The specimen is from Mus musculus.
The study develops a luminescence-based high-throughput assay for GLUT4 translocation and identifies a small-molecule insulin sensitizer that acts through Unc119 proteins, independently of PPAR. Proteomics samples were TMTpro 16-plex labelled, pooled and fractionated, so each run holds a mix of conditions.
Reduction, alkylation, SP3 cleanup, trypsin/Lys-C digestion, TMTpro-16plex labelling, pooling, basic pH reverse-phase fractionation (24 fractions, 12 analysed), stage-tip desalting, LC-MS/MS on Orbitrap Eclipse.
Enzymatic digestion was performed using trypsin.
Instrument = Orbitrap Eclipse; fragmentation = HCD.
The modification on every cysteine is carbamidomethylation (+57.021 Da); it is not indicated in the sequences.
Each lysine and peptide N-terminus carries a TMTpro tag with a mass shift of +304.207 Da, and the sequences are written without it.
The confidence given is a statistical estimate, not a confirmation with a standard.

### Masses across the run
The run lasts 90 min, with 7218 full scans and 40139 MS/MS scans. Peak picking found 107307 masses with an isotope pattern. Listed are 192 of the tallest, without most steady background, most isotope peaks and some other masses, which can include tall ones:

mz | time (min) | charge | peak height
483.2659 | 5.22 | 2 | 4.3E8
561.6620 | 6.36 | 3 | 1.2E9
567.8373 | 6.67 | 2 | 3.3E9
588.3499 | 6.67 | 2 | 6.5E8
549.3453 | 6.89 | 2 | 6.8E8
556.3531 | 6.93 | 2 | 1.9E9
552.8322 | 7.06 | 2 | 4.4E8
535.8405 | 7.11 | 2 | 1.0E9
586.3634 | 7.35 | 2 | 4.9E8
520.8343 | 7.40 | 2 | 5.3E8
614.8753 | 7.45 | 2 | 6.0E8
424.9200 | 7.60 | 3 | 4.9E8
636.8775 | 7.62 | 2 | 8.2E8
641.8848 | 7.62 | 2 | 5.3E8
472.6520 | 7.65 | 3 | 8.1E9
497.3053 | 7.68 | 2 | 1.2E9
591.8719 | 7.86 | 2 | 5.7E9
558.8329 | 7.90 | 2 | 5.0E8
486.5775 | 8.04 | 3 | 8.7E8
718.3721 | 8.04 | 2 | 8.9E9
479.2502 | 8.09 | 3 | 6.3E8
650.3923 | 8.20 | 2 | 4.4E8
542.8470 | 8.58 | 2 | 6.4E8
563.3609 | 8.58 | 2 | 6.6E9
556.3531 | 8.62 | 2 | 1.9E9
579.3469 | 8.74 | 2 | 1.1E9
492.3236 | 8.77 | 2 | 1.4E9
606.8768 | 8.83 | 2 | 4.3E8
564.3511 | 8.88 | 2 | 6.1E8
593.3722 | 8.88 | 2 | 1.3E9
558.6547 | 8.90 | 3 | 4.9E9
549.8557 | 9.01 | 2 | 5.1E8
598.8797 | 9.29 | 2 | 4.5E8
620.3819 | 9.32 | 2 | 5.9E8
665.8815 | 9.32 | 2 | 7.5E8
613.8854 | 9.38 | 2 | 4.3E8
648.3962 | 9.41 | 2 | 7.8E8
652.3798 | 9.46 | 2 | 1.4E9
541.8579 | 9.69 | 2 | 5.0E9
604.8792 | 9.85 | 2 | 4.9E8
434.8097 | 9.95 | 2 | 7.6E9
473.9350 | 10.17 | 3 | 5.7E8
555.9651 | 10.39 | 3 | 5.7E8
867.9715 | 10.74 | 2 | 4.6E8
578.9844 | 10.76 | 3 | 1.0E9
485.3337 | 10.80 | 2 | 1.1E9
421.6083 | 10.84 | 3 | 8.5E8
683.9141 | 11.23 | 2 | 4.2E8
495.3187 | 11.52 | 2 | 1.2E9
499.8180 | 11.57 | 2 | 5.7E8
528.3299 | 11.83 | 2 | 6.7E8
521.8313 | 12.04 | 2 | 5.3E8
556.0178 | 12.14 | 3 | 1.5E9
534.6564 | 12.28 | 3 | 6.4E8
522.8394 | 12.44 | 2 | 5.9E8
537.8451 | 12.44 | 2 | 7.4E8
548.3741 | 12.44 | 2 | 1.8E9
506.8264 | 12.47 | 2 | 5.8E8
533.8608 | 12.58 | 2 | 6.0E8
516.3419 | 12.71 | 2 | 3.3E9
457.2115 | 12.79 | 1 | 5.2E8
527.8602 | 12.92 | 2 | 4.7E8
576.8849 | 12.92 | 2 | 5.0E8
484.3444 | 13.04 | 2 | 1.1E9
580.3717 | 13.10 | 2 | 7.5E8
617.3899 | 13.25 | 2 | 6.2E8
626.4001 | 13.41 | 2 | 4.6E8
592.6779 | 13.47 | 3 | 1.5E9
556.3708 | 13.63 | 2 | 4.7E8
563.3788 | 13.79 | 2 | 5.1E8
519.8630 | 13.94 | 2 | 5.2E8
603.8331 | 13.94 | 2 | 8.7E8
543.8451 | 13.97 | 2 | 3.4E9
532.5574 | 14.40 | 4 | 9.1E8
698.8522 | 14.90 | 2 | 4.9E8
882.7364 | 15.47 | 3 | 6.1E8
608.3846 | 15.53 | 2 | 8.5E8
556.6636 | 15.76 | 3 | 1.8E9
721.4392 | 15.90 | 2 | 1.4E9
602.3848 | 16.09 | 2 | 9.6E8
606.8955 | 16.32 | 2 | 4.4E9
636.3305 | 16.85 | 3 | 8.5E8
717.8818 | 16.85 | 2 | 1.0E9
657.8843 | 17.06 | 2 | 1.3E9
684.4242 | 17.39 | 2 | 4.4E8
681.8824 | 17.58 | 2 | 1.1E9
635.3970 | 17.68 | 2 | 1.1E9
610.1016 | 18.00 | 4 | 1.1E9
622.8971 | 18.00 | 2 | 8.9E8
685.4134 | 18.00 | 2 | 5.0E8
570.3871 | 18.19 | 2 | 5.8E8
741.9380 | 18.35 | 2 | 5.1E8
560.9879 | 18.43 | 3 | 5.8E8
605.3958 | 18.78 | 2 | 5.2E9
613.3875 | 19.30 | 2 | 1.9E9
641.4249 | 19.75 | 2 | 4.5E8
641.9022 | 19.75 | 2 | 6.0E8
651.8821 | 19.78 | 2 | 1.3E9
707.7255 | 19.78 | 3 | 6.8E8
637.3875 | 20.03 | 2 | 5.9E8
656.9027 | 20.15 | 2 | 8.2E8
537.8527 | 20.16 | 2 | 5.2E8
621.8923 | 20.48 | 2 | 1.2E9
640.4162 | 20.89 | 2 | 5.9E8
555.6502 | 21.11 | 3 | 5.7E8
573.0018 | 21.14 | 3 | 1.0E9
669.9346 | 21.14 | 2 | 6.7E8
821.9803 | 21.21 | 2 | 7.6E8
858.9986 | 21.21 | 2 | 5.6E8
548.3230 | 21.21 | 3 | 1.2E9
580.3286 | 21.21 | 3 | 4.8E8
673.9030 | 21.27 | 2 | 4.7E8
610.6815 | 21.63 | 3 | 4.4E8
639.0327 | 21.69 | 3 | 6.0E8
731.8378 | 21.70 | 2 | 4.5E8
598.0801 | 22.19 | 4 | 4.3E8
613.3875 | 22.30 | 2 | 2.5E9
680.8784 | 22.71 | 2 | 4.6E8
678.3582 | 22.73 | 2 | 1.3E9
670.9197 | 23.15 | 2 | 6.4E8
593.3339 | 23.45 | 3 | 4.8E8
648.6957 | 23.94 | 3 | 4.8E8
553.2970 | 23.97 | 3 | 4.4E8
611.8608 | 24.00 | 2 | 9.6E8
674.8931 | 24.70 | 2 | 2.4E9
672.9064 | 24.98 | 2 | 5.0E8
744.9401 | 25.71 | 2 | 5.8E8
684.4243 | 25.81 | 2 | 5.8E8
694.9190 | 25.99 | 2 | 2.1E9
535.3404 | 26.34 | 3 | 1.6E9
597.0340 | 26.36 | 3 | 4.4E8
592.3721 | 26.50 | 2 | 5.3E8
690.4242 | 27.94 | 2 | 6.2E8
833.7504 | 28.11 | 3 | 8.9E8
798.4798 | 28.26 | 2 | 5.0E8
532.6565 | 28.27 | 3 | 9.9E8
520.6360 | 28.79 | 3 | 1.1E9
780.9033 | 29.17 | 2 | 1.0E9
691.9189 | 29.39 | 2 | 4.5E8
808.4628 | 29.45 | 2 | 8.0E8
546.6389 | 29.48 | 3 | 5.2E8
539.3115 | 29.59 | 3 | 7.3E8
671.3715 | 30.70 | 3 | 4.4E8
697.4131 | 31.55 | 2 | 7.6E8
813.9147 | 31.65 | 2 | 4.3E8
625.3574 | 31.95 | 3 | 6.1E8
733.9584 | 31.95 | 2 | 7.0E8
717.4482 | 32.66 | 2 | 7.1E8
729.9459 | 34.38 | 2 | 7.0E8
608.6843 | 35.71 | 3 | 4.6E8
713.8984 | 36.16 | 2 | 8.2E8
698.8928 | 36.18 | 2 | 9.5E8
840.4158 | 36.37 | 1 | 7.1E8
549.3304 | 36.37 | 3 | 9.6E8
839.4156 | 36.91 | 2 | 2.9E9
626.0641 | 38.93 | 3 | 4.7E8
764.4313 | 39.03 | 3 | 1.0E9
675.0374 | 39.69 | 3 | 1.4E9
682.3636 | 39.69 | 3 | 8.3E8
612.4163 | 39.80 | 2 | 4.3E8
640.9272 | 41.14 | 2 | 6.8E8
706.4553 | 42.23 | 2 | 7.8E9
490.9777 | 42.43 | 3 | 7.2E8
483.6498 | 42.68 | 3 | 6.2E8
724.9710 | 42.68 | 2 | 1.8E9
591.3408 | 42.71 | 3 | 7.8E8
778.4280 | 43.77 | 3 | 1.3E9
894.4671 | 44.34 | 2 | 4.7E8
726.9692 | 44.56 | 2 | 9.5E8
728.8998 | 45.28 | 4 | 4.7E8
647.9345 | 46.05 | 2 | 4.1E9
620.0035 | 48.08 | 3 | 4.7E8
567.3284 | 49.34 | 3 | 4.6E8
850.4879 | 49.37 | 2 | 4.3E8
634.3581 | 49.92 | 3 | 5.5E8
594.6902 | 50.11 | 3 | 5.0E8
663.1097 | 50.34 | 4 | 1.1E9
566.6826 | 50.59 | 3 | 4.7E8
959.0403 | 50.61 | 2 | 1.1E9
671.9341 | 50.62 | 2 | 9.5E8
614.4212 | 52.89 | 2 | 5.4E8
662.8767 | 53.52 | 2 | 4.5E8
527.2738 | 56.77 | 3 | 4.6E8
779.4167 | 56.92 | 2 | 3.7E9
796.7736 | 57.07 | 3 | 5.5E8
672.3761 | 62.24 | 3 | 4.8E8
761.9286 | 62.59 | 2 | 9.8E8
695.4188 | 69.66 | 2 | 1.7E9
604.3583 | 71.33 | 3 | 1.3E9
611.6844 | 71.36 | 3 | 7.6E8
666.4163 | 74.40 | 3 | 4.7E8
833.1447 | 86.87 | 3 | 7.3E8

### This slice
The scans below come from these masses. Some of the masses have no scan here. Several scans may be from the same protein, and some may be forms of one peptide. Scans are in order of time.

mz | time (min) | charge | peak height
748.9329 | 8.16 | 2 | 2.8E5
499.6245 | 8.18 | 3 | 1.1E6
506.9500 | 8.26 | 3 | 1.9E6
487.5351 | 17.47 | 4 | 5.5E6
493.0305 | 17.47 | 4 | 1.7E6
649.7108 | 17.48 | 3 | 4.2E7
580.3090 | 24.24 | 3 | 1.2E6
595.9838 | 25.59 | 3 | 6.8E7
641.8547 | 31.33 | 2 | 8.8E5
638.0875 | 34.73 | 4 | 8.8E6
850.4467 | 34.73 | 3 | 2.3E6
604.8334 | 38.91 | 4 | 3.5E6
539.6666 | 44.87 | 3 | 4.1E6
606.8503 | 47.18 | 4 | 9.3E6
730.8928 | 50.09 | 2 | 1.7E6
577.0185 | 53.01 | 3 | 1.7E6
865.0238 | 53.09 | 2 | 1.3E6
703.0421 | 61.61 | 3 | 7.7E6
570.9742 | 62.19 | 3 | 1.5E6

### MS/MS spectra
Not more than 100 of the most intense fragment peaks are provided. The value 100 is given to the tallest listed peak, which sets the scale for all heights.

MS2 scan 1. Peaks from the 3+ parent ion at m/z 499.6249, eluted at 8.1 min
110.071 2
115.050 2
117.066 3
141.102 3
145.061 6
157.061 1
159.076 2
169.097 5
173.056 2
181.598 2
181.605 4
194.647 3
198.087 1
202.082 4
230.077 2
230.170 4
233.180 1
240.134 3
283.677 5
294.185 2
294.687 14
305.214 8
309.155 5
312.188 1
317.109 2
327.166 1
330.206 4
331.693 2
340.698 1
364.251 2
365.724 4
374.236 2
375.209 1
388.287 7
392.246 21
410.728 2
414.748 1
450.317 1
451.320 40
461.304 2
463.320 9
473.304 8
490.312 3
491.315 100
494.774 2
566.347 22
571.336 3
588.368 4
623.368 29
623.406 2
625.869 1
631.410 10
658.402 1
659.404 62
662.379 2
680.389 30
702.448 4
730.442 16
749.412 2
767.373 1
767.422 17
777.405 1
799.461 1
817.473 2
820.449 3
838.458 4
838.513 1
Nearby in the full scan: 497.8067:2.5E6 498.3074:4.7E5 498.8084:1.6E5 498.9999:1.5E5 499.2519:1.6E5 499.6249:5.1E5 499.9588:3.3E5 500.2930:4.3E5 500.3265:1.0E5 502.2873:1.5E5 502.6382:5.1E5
Sequence: SVPAASGGDK
How sure: 0.99
Other candidates: none
What each peak is: b2 = 491.315, b4 = 659.404, y1 = 451.320, y4 = 680.389, y3 = 623.368, y2 = 566.347, b1 = 392.246, y5 = 767.422, b5 = 730.442, a4 = 631.410, a2 = 463.320, b2-H2O = 473.304, intact tag = 305.214, int. SG = 145.061, y2++ = 283.677, int. PA = 169.097, a5 = 702.448, int. SGG = 202.082, b3 = 588.368, y6 = 838.458, int. PAA = 240.134, int. SG-CO = 117.066, y6-H2O = 820.449, int. PA-CO = 141.102, int. SGGD = 317.109, y5-H2O = 749.412, b6 = 817.473, int. GG = 115.050, int. GGD = 230.077, int. GD = 173.056, y8-H2O++ = 494.774, y4-H2O++ = 331.693, a1 = 364.251, y6-H2O++ = 410.728, y4-H2O = 662.379, int. AS = 159.076, y5-H2O++ = 375.209, y3++ = 312.188, int. PAAS = 327.166, b6-H2O = 799.461, y4++ = 340.698

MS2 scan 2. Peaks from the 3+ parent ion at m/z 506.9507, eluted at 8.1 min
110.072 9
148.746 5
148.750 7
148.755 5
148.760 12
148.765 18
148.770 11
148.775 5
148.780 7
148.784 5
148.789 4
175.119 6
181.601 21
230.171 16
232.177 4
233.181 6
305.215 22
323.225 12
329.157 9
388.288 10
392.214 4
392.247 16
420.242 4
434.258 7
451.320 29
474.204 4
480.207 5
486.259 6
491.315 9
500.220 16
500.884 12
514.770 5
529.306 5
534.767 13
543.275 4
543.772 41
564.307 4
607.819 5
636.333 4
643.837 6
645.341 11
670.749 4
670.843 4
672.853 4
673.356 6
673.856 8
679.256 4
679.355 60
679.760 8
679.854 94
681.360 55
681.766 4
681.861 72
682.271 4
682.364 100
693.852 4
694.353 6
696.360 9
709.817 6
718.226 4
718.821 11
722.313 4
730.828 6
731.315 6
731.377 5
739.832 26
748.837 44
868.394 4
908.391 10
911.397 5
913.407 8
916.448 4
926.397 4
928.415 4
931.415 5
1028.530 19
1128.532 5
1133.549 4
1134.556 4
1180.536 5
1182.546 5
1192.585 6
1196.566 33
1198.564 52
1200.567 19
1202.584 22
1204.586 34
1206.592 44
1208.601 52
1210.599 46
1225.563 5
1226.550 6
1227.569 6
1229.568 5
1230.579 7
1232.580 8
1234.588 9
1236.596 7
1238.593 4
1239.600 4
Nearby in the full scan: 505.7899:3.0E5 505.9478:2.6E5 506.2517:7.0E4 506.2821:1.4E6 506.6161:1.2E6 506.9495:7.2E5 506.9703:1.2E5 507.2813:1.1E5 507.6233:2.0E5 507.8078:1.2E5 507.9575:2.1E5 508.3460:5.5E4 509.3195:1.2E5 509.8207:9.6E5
Sequence: unidentified

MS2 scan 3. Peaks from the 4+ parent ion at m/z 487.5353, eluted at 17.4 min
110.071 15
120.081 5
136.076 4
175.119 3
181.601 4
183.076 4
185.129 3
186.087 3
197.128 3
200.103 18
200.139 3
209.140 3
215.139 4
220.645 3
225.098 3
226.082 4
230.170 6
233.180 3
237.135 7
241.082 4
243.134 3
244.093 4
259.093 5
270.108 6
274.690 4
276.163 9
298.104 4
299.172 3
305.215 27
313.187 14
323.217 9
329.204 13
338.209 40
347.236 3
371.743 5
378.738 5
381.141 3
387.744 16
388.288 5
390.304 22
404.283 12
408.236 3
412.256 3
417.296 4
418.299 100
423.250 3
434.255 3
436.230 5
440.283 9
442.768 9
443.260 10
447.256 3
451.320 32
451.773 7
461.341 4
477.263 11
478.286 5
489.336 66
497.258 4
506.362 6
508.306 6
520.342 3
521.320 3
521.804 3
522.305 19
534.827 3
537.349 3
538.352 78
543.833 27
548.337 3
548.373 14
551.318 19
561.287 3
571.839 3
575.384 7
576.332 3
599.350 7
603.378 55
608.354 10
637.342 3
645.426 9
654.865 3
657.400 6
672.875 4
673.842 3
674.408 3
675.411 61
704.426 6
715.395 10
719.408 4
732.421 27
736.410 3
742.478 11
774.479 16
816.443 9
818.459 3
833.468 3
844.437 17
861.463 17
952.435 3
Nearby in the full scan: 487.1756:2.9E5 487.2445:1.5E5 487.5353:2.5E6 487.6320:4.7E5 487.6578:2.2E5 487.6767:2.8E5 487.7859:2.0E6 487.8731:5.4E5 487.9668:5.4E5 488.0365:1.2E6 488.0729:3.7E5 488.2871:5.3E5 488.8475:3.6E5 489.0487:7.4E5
Sequence: LANEEIAQVHSK
How sure: 0.99
Other candidates: none
What each peak is: b1 = 418.299, y2 = 538.352, b2 = 489.336, y3 = 675.411, b3 = 603.378, y3++ = 338.209, y1 = 451.320, b4 = 732.421, y7++ = 543.833, intact tag = 305.215, a1 = 390.304, int. AQ = 200.103, b5 = 861.463, b5-NH3 = 844.437, y4 = 774.479, y4++ = 387.744, Imm-H = 110.071, int. IAQ = 313.187, y3-H2O++ = 329.204, y5-NH3++ = 443.260, b4-NH3 = 715.395, y8++ = 608.354, y5-H2O++ = 442.768, y5++ = 451.773, a3 = 575.384, y8-H2O++ = 599.350, int. VH = 237.135, a4 = 704.426, y3-H2O = 657.400, int. AQVH = 436.230, y6-H2O++ = 478.286, y4-H2O++ = 378.738, int. EE = 259.093, int. EE-H2O = 241.082, int. NE = 244.093, a2 = 461.341, int. EI-CO = 215.139, y9++ = 672.875, int. NE-H2O = 226.082, a5 = 833.468, int. VH-CO = 209.140, int. IA = 185.129, int. AN = 186.087, int. HS = 225.098, int. AQV = 299.172, y2-H2O = 520.342, int. IAQV = 412.256, int. EI = 243.134, y7-H2O++ = 534.827

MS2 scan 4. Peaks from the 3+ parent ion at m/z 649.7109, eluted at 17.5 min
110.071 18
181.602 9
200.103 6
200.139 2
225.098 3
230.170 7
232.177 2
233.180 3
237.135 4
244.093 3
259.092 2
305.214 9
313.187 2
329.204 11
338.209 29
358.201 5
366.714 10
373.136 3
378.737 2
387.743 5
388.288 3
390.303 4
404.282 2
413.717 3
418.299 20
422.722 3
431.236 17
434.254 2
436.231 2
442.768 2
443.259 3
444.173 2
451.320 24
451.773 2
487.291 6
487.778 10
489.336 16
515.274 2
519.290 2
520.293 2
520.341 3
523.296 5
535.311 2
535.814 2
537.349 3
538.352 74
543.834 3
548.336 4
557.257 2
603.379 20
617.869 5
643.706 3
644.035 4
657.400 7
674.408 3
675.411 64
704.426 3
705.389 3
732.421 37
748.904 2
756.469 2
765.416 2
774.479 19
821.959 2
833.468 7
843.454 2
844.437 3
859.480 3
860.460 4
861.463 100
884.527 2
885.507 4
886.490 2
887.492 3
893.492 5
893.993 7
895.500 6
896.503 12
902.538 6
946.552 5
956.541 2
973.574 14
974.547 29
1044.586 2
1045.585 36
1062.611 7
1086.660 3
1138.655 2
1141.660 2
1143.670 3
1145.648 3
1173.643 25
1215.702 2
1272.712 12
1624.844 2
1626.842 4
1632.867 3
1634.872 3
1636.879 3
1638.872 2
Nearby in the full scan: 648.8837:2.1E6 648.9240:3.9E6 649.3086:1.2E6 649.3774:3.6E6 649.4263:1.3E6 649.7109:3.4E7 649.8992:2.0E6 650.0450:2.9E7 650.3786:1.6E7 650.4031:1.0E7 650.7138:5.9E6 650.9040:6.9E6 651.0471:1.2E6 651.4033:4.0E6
Same neutral mass as scan 3, in a different charge state and at about the same time. The peaks in common include scan 3's y1, y2, y3, y3++, y4, y4++, y5++ and y7++.
Sequence: LANEEIAQVHSK
How sure: 0.99
Other candidates: none
What each peak is: b5 = 861.463, y2 = 538.352, y3 = 675.411, b4 = 732.421, b7 = 1045.585, b6 = 974.547, y3++ = 338.209, b8 = 1173.643, y1 = 451.320, b3 = 603.379, b1 = 418.299, y4 = 774.479, Imm-H = 110.071, b2 = 489.336, y6 = 973.574, b9 = 1272.712, y3-H2O++ = 329.204, intact tag = 305.214, a5 = 833.468, y3-H2O = 657.400, y6++ = 487.291, int. AQ = 200.103, y5 = 902.538, a6 = 946.552, y4++ = 387.743, p-NH3+++ = 644.035, y5-NH3 = 885.507, int. VH = 237.135, a1 = 390.303, b5-NH3 = 844.437, b10++ = 705.389, a4 = 704.426, y7 = 1086.660, int. HS = 225.098, y2-H2O = 520.341, p-H2O+++ = 643.706, y5-NH3++ = 443.259, a8 = 1145.648, int. NE = 244.093, y7++ = 543.834, int. NEE = 373.136, b11++ = 748.904, int. EE = 259.092, int. ANEE = 444.173, y5-H2O++ = 442.768, y5-H2O = 884.527, b5-H2O = 843.454, int. IAQ = 313.187, y8 = 1215.702, y11++ = 765.416, b6-H2O = 956.541, y4-H2O = 756.469, y4-H2O++ = 378.737, y5++ = 451.773, int. AQVH = 436.231

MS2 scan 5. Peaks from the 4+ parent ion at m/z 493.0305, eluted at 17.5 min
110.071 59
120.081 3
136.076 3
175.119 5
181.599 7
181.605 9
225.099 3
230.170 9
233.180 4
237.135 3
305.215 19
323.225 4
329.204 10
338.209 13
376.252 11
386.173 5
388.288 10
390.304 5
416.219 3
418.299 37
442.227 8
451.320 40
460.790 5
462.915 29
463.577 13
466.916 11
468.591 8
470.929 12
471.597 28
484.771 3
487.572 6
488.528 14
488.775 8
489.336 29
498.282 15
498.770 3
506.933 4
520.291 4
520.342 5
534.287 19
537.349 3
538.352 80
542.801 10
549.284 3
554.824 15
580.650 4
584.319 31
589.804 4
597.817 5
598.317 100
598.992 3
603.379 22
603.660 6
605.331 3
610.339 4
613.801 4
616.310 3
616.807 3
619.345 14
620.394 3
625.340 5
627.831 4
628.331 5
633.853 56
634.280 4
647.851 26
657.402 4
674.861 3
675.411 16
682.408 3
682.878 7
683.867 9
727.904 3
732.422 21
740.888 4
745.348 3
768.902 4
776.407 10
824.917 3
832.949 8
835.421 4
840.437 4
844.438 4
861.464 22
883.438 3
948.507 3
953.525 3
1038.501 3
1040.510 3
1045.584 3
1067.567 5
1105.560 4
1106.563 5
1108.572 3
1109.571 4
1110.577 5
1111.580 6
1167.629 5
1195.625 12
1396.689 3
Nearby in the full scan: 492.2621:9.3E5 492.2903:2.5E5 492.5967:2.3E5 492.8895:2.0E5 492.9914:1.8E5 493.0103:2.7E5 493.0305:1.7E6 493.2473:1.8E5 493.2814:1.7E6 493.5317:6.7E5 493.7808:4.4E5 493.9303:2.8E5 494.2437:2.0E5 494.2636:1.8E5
Sequence: no reliable match

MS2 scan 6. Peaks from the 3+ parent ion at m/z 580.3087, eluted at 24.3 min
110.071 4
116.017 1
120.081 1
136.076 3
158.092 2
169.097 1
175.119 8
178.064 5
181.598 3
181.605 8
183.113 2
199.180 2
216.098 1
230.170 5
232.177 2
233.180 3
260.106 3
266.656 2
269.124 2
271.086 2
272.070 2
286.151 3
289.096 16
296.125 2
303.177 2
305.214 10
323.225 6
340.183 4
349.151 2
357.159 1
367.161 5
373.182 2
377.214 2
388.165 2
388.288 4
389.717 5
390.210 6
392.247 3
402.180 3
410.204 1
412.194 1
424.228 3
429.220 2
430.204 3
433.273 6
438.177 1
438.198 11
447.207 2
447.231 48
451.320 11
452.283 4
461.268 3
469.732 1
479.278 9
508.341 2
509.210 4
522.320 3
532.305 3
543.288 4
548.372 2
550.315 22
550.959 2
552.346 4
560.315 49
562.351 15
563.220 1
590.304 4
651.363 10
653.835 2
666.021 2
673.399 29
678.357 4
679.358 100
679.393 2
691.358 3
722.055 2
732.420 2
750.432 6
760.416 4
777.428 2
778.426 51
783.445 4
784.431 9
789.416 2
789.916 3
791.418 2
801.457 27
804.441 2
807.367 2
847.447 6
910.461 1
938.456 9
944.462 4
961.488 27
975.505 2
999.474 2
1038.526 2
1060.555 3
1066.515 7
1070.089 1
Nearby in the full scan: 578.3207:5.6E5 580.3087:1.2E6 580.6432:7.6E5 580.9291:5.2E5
Sequence: SSAEVCQLLGSQR
How sure: 0.99
Other candidates: none
What each peak is: b4 = 679.358, b5 = 778.426, y5 = 560.315, y4 = 447.231, y6 = 673.399, y8 = 961.488, y7 = 801.457, b3 = 550.315, int. CQ = 289.096, a4 = 651.363, intact tag = 305.214, y7-NH3 = 784.431, b6 = 938.456, b2 = 479.278, y1 = 175.119, b7 = 1066.515, y3 = 390.210, a5 = 750.432, y8-NH3 = 944.462, b5-H2O = 760.416, y5-NH3 = 543.288, y7-H2O = 783.445, b1 = 392.247, b2-H2O = 461.268, a3 = 522.320, b3-H2O = 532.305, y4-NH3 = 430.204, y9 = 1060.555, int. VC = 260.106, y2-NH3 = 286.151, int. CQL = 402.180, y1-NH3 = 158.092, y3-NH3 = 373.182, int. VCQ = 388.165, y2 = 303.177, y4-H2O = 429.220, a7 = 1038.526, int. SQ = 216.098, a6 = 910.461

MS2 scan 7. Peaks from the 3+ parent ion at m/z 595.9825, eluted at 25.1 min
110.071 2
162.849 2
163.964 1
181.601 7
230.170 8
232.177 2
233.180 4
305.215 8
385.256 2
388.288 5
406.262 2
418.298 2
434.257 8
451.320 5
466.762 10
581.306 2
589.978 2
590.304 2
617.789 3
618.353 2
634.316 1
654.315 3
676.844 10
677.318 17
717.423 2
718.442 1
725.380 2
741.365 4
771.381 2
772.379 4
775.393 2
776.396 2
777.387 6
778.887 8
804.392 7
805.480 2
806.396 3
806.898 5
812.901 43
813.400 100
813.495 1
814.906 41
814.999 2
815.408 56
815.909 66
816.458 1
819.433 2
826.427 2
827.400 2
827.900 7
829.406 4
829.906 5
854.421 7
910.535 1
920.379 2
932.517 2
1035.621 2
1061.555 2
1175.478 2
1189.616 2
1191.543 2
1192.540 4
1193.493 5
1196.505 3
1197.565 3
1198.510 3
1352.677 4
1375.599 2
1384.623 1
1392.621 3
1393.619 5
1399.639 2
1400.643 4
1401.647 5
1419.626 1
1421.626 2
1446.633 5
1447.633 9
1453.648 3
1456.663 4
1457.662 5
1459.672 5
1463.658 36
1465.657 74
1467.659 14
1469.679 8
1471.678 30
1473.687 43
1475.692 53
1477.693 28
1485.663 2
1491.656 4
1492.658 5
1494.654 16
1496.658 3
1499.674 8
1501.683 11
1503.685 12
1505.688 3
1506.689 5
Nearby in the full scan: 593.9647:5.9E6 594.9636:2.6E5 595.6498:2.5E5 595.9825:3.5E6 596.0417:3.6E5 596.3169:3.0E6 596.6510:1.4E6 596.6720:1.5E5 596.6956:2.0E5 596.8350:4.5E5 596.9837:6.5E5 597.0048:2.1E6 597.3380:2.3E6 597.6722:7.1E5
Sequence: unassigned

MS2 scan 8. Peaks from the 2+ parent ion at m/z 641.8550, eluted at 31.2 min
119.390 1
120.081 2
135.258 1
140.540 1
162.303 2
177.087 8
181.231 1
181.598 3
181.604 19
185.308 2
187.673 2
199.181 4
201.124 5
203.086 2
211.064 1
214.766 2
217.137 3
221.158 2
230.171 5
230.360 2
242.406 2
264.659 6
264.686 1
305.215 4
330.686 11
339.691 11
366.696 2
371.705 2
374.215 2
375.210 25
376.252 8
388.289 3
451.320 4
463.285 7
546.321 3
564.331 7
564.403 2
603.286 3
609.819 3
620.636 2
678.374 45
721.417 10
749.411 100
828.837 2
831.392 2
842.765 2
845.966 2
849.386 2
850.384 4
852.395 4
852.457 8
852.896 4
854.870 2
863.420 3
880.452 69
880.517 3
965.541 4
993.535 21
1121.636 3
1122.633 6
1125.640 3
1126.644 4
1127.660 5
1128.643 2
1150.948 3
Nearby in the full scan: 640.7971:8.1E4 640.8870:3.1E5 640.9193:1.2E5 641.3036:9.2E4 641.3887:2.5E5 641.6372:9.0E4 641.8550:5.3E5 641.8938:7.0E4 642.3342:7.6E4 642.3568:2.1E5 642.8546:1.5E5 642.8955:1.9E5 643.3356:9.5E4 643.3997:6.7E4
Sequence: ASTNAMLISA
How sure: 0.99
Other candidates: none
What each peak is: b5 = 749.411, b6 = 880.452, b4 = 678.374, b7 = 993.535, a5 = 721.417, a6 = 852.457, y2 = 177.087, b1 = 376.252, b2 = 463.285, b3 = 564.331, int. IS = 201.124, a7 = 965.541, intact tag = 305.215, b3-H2O = 546.321, b6-NH3 = 863.420, int. AM = 203.086

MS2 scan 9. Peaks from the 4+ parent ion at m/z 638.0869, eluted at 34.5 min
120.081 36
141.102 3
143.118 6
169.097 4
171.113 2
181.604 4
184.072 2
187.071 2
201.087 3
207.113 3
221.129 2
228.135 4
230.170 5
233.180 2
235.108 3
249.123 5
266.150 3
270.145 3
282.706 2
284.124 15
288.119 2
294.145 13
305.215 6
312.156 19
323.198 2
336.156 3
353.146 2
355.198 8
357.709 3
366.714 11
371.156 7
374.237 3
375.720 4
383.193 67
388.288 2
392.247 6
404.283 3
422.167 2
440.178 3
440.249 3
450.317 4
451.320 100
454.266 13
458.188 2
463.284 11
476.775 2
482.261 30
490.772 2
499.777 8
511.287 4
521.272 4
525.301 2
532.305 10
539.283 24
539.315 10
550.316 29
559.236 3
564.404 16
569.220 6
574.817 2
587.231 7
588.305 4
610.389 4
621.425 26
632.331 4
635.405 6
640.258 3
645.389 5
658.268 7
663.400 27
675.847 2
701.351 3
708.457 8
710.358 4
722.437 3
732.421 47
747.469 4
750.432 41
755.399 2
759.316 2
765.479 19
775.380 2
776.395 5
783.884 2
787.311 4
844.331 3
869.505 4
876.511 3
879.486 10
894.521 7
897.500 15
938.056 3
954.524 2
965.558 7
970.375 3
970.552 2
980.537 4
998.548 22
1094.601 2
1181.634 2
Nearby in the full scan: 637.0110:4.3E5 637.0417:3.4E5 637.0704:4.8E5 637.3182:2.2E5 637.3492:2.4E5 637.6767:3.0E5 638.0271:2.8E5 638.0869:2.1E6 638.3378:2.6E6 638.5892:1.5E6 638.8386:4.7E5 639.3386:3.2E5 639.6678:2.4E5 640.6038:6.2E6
Sequence: SASLSFTPADSSEAEGSGIK
How sure: 0.99
Other candidates: none
What each peak is: y1 = 451.320, b5-H2O = 732.421, b5 = 750.432, Imm-F = 120.081, b3 = 550.316, b4 = 663.400, y3 = 621.425, b7 = 998.548, y5 = 765.479, y2 = 564.404, int. PAD = 284.124, b6 = 897.500, b2 = 463.284, b6-H2O = 879.486, b3-H2O = 532.305, y4 = 708.457, int. PADS = 371.156, y6 = 894.521, int. PADSSE = 587.231, y7 = 965.558, b1 = 392.247, intact tag = 305.215, int. GI-CO = 143.118, a4 = 635.405, y13++ = 776.395, b4-H2O = 645.389, int. FT = 249.123, b7-H2O = 980.537, y5-H2O = 747.469, a6 = 869.505, int. PA = 169.097, int. EA = 201.087, int. SF-CO = 207.113, a5 = 722.437, int. TPA = 270.145, int. PA-CO = 141.102, y5-H2O++ = 374.237, y6-H2O = 876.511, int. SFT = 336.156, int. SF = 235.108, a7 = 970.552, y8 = 1094.601, int. GI = 171.113, int. PADSS = 458.188, y9 = 1181.634, y2++ = 282.706, int. AD = 187.071, int. FT-CO = 221.129, int. SEA = 288.119

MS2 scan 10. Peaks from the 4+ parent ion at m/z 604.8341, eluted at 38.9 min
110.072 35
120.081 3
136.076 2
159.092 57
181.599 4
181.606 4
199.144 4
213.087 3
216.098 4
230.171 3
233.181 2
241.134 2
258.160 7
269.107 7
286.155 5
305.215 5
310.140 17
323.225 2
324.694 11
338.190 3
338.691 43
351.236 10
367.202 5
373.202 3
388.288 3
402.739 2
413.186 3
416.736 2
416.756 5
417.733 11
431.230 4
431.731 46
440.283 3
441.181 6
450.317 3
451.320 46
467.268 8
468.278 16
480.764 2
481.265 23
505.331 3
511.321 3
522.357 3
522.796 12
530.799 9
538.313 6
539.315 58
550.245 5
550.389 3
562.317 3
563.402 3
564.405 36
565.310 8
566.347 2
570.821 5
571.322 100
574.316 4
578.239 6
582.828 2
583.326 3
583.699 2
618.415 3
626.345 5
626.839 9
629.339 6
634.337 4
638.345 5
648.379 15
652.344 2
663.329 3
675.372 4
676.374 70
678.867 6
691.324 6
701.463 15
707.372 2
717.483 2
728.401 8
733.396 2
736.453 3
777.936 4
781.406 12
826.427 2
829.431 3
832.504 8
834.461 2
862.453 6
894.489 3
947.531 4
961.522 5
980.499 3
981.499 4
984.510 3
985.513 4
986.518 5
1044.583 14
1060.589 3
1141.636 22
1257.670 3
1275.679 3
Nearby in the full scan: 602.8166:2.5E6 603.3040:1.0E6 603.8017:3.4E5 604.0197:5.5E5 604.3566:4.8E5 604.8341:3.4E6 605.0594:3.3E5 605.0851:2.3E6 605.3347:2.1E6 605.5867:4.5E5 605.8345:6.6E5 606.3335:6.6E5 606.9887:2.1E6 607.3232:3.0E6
Sequence: YAHWVVSQPPDMHLK
How sure: 0.99
Other candidates: none
What each peak is: y7++ = 571.322, b3 = 676.374, b2 = 539.315, Imm-W = 159.092, y1 = 451.320, b4++ = 431.731, b3++ = 338.691, y2 = 564.405, Imm-H = 110.072, b5++ = 481.265, y7 = 1141.636, int. PPD = 310.140, b1 = 468.278, a3 = 648.379, y3 = 701.463, y6 = 1044.583, y6++ = 522.796, y3++ = 351.236, y8-NH3++ = 626.839, b6++ = 530.799, y4 = 832.504, b7-H2O++ = 565.310, y10++ = 728.401, int. WV-CO = 258.160, int. MH = 269.107, int. PPDMH = 578.239, int. PPDM = 441.181, b4 = 862.453, int. PPDMHL = 691.324, y9++ = 678.867, b8-H2O++ = 629.339, y4++ = 416.756, b5 = 961.522, intact tag = 305.215, y8-H2O++ = 626.345, b8++ = 638.345, int. WV = 286.155, b7++ = 574.316, int. SQ = 216.098, y5 = 947.531, y11++ = 777.936, int. VV = 199.144, b6 = 1060.589, a1 = 440.283, a2 = 511.321, y7-H2O++ = 562.317, int. PD = 213.087, b8 = 1275.679, b8-H2O = 1257.670, Imm-Y = 136.076, a4 = 834.461

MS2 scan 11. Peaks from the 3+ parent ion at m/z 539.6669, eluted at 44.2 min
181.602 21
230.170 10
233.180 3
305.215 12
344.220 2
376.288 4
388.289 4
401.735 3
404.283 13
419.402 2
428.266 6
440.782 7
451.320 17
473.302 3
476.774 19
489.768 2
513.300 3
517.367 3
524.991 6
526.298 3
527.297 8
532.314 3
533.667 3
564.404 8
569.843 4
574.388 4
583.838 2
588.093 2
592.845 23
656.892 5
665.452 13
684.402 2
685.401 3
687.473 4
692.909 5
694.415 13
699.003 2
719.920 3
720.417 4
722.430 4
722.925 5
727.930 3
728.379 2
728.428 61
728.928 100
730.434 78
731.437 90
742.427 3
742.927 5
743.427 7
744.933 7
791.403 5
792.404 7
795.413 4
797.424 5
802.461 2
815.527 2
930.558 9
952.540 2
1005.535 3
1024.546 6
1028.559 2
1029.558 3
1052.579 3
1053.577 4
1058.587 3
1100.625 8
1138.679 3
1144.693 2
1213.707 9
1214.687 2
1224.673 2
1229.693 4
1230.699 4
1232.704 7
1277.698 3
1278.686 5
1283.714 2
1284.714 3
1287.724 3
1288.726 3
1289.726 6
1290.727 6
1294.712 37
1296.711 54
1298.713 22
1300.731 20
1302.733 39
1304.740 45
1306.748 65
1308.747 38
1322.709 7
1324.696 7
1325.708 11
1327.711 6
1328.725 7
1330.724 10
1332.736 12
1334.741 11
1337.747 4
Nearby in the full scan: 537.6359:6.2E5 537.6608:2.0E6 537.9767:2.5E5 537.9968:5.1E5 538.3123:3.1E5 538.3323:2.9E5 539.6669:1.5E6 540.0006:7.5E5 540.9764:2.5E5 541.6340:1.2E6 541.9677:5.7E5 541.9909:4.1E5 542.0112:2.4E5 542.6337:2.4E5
Sequence: VLGLQDTIK and a sodium ion in place of a proton (+21.982 Da), position not fixed by the fragments
How sure: 0.40
Other candidates: none
What each peak is: y1 = 451.320, y3 = 665.452, b1 = 404.283, intact tag = 305.215, y8 = 1213.707, y7 = 1100.625, y2 = 564.404, a1 = 376.288, b3 = 574.388, b4 = 687.473, y6-H2O++ = 513.300, y4++ = 401.735, p-H2O+++ = 533.667, b2 = 517.367, y4 = 802.461, b6 = 952.540, b5 = 815.527

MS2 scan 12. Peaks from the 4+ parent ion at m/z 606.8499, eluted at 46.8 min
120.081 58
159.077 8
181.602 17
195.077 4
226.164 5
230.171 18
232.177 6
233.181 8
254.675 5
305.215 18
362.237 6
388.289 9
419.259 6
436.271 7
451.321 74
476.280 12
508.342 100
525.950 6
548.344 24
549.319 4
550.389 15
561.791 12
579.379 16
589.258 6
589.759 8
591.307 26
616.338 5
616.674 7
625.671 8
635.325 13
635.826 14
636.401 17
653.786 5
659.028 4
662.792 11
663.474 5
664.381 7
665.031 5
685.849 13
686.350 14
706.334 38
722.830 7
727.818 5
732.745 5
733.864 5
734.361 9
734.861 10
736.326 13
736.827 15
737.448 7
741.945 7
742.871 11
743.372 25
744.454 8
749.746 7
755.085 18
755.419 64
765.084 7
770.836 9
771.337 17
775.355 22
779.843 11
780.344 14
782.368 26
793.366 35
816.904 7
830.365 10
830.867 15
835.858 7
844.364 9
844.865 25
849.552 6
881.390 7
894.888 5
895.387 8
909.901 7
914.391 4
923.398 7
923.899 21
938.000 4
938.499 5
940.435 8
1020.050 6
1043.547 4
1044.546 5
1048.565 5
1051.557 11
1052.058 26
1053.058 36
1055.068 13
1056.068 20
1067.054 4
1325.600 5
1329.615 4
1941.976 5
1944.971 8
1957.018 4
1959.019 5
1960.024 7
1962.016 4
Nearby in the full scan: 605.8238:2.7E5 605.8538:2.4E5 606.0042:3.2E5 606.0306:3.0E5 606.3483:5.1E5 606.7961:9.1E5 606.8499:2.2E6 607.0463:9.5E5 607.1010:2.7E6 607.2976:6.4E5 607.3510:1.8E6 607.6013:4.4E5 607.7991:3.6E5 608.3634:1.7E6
Sequence: TCTDIKPEWLVK with a sodium ion in place of a proton (+21.982 Da); the site is not settled
How sure: 0.40
Other candidates: none
What each peak is: y1 = 451.321, b4 = 782.368, y8+++ = 548.344, intact tag = 305.215, y2 = 550.389, b6++ = 664.381, y4 = 849.552, y3 = 663.474, b10++ isotope = 938.499, y1++ = 226.164, y6++ = 549.319, b10++ = 938.000

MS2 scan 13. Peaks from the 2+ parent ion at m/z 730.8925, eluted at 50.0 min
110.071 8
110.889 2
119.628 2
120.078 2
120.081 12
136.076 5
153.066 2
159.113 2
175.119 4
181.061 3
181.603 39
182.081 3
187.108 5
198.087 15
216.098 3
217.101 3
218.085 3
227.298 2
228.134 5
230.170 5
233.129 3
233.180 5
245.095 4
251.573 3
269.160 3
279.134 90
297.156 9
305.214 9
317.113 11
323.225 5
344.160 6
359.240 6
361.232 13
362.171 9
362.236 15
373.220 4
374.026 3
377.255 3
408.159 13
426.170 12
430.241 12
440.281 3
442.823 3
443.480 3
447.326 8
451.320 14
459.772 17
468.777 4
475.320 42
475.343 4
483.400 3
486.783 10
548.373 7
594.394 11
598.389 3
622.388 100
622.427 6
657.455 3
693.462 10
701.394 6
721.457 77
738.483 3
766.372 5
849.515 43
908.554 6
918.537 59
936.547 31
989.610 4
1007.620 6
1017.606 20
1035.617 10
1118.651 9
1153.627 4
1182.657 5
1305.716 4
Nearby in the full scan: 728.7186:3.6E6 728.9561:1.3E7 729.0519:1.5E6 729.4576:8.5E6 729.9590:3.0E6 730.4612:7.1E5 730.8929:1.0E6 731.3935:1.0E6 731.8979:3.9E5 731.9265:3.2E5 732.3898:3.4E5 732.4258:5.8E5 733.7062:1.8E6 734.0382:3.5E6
Sequence: GIFVQSVM[Oxidation]PY
How sure: 0.99
Other candidates: none
What each peak is: b3 = 622.388, y2 = 279.134, b4 = 721.457, b6-H2O = 918.537, b5 = 849.515, b2 = 475.320, b6 = 936.547, b7-H2O = 1017.606, int. QS-H2O = 198.087, b1 = 362.236, y3-H2O = 408.159, y3 = 426.170, Imm-F = 120.081, a3 = 594.394, a4 = 693.462, b7 = 1035.617, intact tag = 305.214, y3-CH4SO = 362.171, b8-CH4SO = 1118.651, a2 = 447.326, a6 = 908.554, a7 = 1007.620, b8 = 1182.657, int. SV = 187.108, Imm-Y = 136.076, int. VQ = 228.134, int. M[Oxidation]P = 245.095, y1 = 182.081, int. M[Oxidation]P-CO = 217.101, int. QS = 216.098, int. SV-CO = 159.113

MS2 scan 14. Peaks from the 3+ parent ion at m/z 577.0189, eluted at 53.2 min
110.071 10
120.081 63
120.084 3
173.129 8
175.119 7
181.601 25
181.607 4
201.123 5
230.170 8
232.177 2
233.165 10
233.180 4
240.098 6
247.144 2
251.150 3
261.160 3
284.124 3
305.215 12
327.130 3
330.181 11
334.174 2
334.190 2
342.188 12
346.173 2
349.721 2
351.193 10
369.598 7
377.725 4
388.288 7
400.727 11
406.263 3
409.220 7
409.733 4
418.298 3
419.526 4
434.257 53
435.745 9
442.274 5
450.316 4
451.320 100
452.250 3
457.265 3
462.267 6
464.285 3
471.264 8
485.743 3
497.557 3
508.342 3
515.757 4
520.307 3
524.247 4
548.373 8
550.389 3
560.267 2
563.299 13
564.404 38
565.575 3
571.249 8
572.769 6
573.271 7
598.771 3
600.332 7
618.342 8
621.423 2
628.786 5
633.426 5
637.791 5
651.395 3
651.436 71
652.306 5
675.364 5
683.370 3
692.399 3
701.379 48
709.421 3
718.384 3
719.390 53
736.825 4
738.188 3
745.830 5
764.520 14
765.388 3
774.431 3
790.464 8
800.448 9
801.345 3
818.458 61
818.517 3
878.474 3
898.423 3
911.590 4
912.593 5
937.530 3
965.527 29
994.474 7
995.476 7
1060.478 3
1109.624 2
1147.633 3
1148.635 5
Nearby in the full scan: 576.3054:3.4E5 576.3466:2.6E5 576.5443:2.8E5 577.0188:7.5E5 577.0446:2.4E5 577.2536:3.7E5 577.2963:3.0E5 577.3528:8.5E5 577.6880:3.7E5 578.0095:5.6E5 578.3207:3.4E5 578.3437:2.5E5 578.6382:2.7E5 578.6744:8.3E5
Sequence: EPSTVFISLK
How sure: 0.99
Other candidates: none
What each peak is: y1 = 451.320, y3 = 651.436, Imm-F = 120.081, b5 = 818.458, b1 = 434.257, b4 = 719.390, b4-H2O = 701.379, y2 = 564.404, b6 = 965.527, y4 = 764.520, intact tag = 305.215, int. FI-CO = 233.165, b5-H2O = 800.448, int. TV-CO = 173.129, b3 = 618.342, a5 = 790.464, b3-H2O = 600.332, y3-H2O = 633.426, int. TV = 201.123, b8-H2O isotope = 1148.635, y5 isotope = 912.593, y5 = 911.590, a1 = 406.263, b8-H2O = 1147.633, a6 = 937.530, int. FI = 261.160, int. VF = 247.144

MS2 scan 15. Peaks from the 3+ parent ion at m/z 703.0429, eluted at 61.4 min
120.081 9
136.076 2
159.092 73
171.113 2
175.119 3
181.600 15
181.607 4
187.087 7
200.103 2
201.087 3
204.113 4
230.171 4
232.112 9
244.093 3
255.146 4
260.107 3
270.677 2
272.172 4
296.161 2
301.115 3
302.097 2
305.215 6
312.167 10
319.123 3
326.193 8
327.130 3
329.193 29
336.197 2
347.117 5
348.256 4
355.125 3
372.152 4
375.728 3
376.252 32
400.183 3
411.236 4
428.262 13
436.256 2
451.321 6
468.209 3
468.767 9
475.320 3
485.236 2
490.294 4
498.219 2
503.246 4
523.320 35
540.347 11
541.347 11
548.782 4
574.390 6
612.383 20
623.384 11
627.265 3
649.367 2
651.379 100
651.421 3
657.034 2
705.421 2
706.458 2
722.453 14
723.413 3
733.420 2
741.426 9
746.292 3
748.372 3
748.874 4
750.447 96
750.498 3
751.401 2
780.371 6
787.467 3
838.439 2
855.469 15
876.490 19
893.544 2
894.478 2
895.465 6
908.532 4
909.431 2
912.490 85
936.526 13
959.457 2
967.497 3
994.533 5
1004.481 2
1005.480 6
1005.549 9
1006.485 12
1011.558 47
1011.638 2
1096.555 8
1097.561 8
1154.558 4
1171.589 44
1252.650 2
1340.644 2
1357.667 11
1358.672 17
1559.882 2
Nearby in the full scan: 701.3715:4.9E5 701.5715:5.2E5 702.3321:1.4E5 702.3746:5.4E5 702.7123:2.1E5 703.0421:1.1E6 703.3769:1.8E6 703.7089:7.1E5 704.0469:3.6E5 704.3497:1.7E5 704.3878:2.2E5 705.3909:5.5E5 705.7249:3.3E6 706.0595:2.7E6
Sequence: AFQVWCVGNEALVGPR
How sure: 0.99
Other candidates: none
What each peak is: b3 = 651.379, b4 = 750.447, y9 = 912.490, Imm-W = 159.092, y10 = 1011.558, y11 = 1171.589, b2 = 523.320, b1 = 376.252, y3 = 329.193, y6 = 612.383, y12 isotope = 1358.672, y8 = 855.469, a4 = 722.453, y4 = 428.262, b5 = 936.526, y5 = 541.347, y12 = 1357.667, a3 = 623.384, y3-NH3 = 312.167, y7 = 741.426, Imm-F = 120.081, int. CV-CO = 232.112, b6 isotope = 1097.561, b6 = 1096.555, intact tag = 305.215, y9-NH3 = 895.465, int. WC = 347.117, y10-NH3 = 994.533, y2-NH3 = 255.146, int. GNEA = 372.152, y11-NH3 = 1154.558, y2 = 272.172, y4-NH3 = 411.236, a1 = 348.256, a5 = 908.532, int. CV = 260.107, int. WC-CO = 319.123, int. GNE = 301.115, int. EA = 201.087, y7-H2O = 723.413, y1 = 175.119, int. VGNE = 400.183, int. NE = 244.093, b8 = 1252.650, b4-NH3 = 733.420, y12-NH3 = 1340.644, y9-H2O = 894.478, y8-NH3 = 838.439

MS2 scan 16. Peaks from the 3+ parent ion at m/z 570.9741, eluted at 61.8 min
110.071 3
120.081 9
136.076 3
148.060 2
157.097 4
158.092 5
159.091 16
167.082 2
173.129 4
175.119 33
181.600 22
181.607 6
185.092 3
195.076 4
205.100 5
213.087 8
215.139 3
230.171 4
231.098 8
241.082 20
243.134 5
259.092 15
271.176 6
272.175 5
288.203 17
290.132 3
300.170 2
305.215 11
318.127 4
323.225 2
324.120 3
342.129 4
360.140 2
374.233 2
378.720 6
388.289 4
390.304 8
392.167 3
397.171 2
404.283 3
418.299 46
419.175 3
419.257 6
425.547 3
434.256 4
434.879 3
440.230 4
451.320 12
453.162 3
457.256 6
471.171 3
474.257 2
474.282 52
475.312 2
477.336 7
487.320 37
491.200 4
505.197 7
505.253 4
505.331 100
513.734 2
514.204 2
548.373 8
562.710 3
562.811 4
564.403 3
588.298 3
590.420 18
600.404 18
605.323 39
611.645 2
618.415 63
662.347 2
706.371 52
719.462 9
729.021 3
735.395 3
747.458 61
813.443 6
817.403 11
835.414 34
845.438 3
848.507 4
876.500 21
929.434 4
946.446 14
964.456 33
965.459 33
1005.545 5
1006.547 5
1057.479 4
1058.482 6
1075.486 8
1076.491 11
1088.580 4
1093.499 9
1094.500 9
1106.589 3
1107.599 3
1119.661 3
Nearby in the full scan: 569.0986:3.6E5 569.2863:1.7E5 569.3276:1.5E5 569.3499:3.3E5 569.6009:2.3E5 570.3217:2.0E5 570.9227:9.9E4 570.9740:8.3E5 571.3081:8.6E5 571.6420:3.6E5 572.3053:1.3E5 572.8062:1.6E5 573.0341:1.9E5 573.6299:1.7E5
Sequence: LSLEEETMWLR
How sure: 0.99
Other candidates: none
What each peak is: b2 = 505.331, b3 = 618.415, b4 = 747.458, y3 = 474.282, y5 = 706.371, b1 = 418.299, y4 = 605.323, b2-H2O = 487.320, y6 = 835.414, y7 isotope = 965.459, y7 = 964.456, y1 = 175.119, b5 = 876.500, int. EE-H2O = 241.082, a3 = 590.420, b3-H2O = 600.404, y2 = 288.203, Imm-W = 159.091, int. EE = 259.092, y7-H2O = 946.446, intact tag = 305.215, y6-H2O = 817.403, y8-H2O isotope = 1076.491, y8 isotope = 1094.500, y8 = 1093.499, a4 = 719.462, y8-H2O = 1075.486, int. ET-H2O = 213.087, int. ET = 231.098, a1 = 390.304, a2 = 477.336, y3-NH3 = 457.256, y2-NH3 = 271.176, int. WL-CO = 272.175, y1-NH3 = 158.092, b6 isotope = 1006.547, int. LE = 243.134, b6 = 1005.545, b7-H2O = 1088.580, a5 = 848.507, int. EET-H2O = 342.129, int. MW = 318.127, int. TMW = 419.175, b7 isotope = 1107.599, y4-NH3 = 588.298, int. MW-CO = 290.132, b7 = 1106.589, int. LE-CO = 215.139, int. WL = 300.170, int. EET = 360.140

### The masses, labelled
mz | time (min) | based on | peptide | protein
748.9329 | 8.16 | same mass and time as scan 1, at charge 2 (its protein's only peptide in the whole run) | SVPAASGGDK | Ppp1r9b (rests on one peptide)
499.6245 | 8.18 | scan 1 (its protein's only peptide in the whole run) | SVPAASGGDK | Ppp1r9b (rests on one peptide)
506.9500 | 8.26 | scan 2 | not assigned | -
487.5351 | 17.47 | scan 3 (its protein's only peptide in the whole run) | LANEEIAQVHSK | Tacc3 (rests on one peptide)
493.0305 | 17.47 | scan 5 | not assigned | -
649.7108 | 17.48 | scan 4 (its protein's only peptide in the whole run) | LANEEIAQVHSK | Tacc3 (rests on one peptide)
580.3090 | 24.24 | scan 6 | SSAEVCQLLGSQR | Heg1
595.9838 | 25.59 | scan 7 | not assigned | -
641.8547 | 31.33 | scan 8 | ASTNAMLISA | Dhx15
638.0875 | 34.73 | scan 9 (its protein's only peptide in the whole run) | SASLSFTPADSSEAEGSGIK | Msrb3 (rests on one peptide)
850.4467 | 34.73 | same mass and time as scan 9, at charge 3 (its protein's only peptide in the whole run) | SASLSFTPADSSEAEGSGIK | Msrb3 (rests on one peptide)
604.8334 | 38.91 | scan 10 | YAHWVVSQPPDMHLK | Tnpo2
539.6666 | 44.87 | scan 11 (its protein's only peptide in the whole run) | VLGLQDTIK with a sodium ion in place of a proton (+21.982 Da); the site is not settled (only a guess) | Palm, if the peptide is right (rests on one peptide)
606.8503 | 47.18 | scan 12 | TCTDIKPEWLVK + a sodium ion in place of a proton (+21.982 Da) (site open) (only a guess) | Dhx15, if the peptide is right
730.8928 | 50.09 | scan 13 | GIFVQSVM[Oxidation]PY | Hsd17b12
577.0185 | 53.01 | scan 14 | EPSTVFISLK | Heg1
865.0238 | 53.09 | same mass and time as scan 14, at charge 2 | EPSTVFISLK | Heg1
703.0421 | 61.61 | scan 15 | AFQVWCVGNEALVGPR | Hsd17b12
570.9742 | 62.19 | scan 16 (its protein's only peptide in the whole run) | LSLEEETMWLR | Naa25 (rests on one peptide)

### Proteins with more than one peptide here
- Scans 6 and 14: 2 peptides of Protein HEG homolog 1 (Heg1, E9Q7X6). These scans cover residues 1076-1085 and 1112-1124 of its 1337 residues.
- Scans 13 and 15: 2 peptides of Very-long-chain 3-oxoacyl-CoA reductase (Hsd17b12, O70503). These scans cover residues 33-48 and 224-233 of its 312 residues.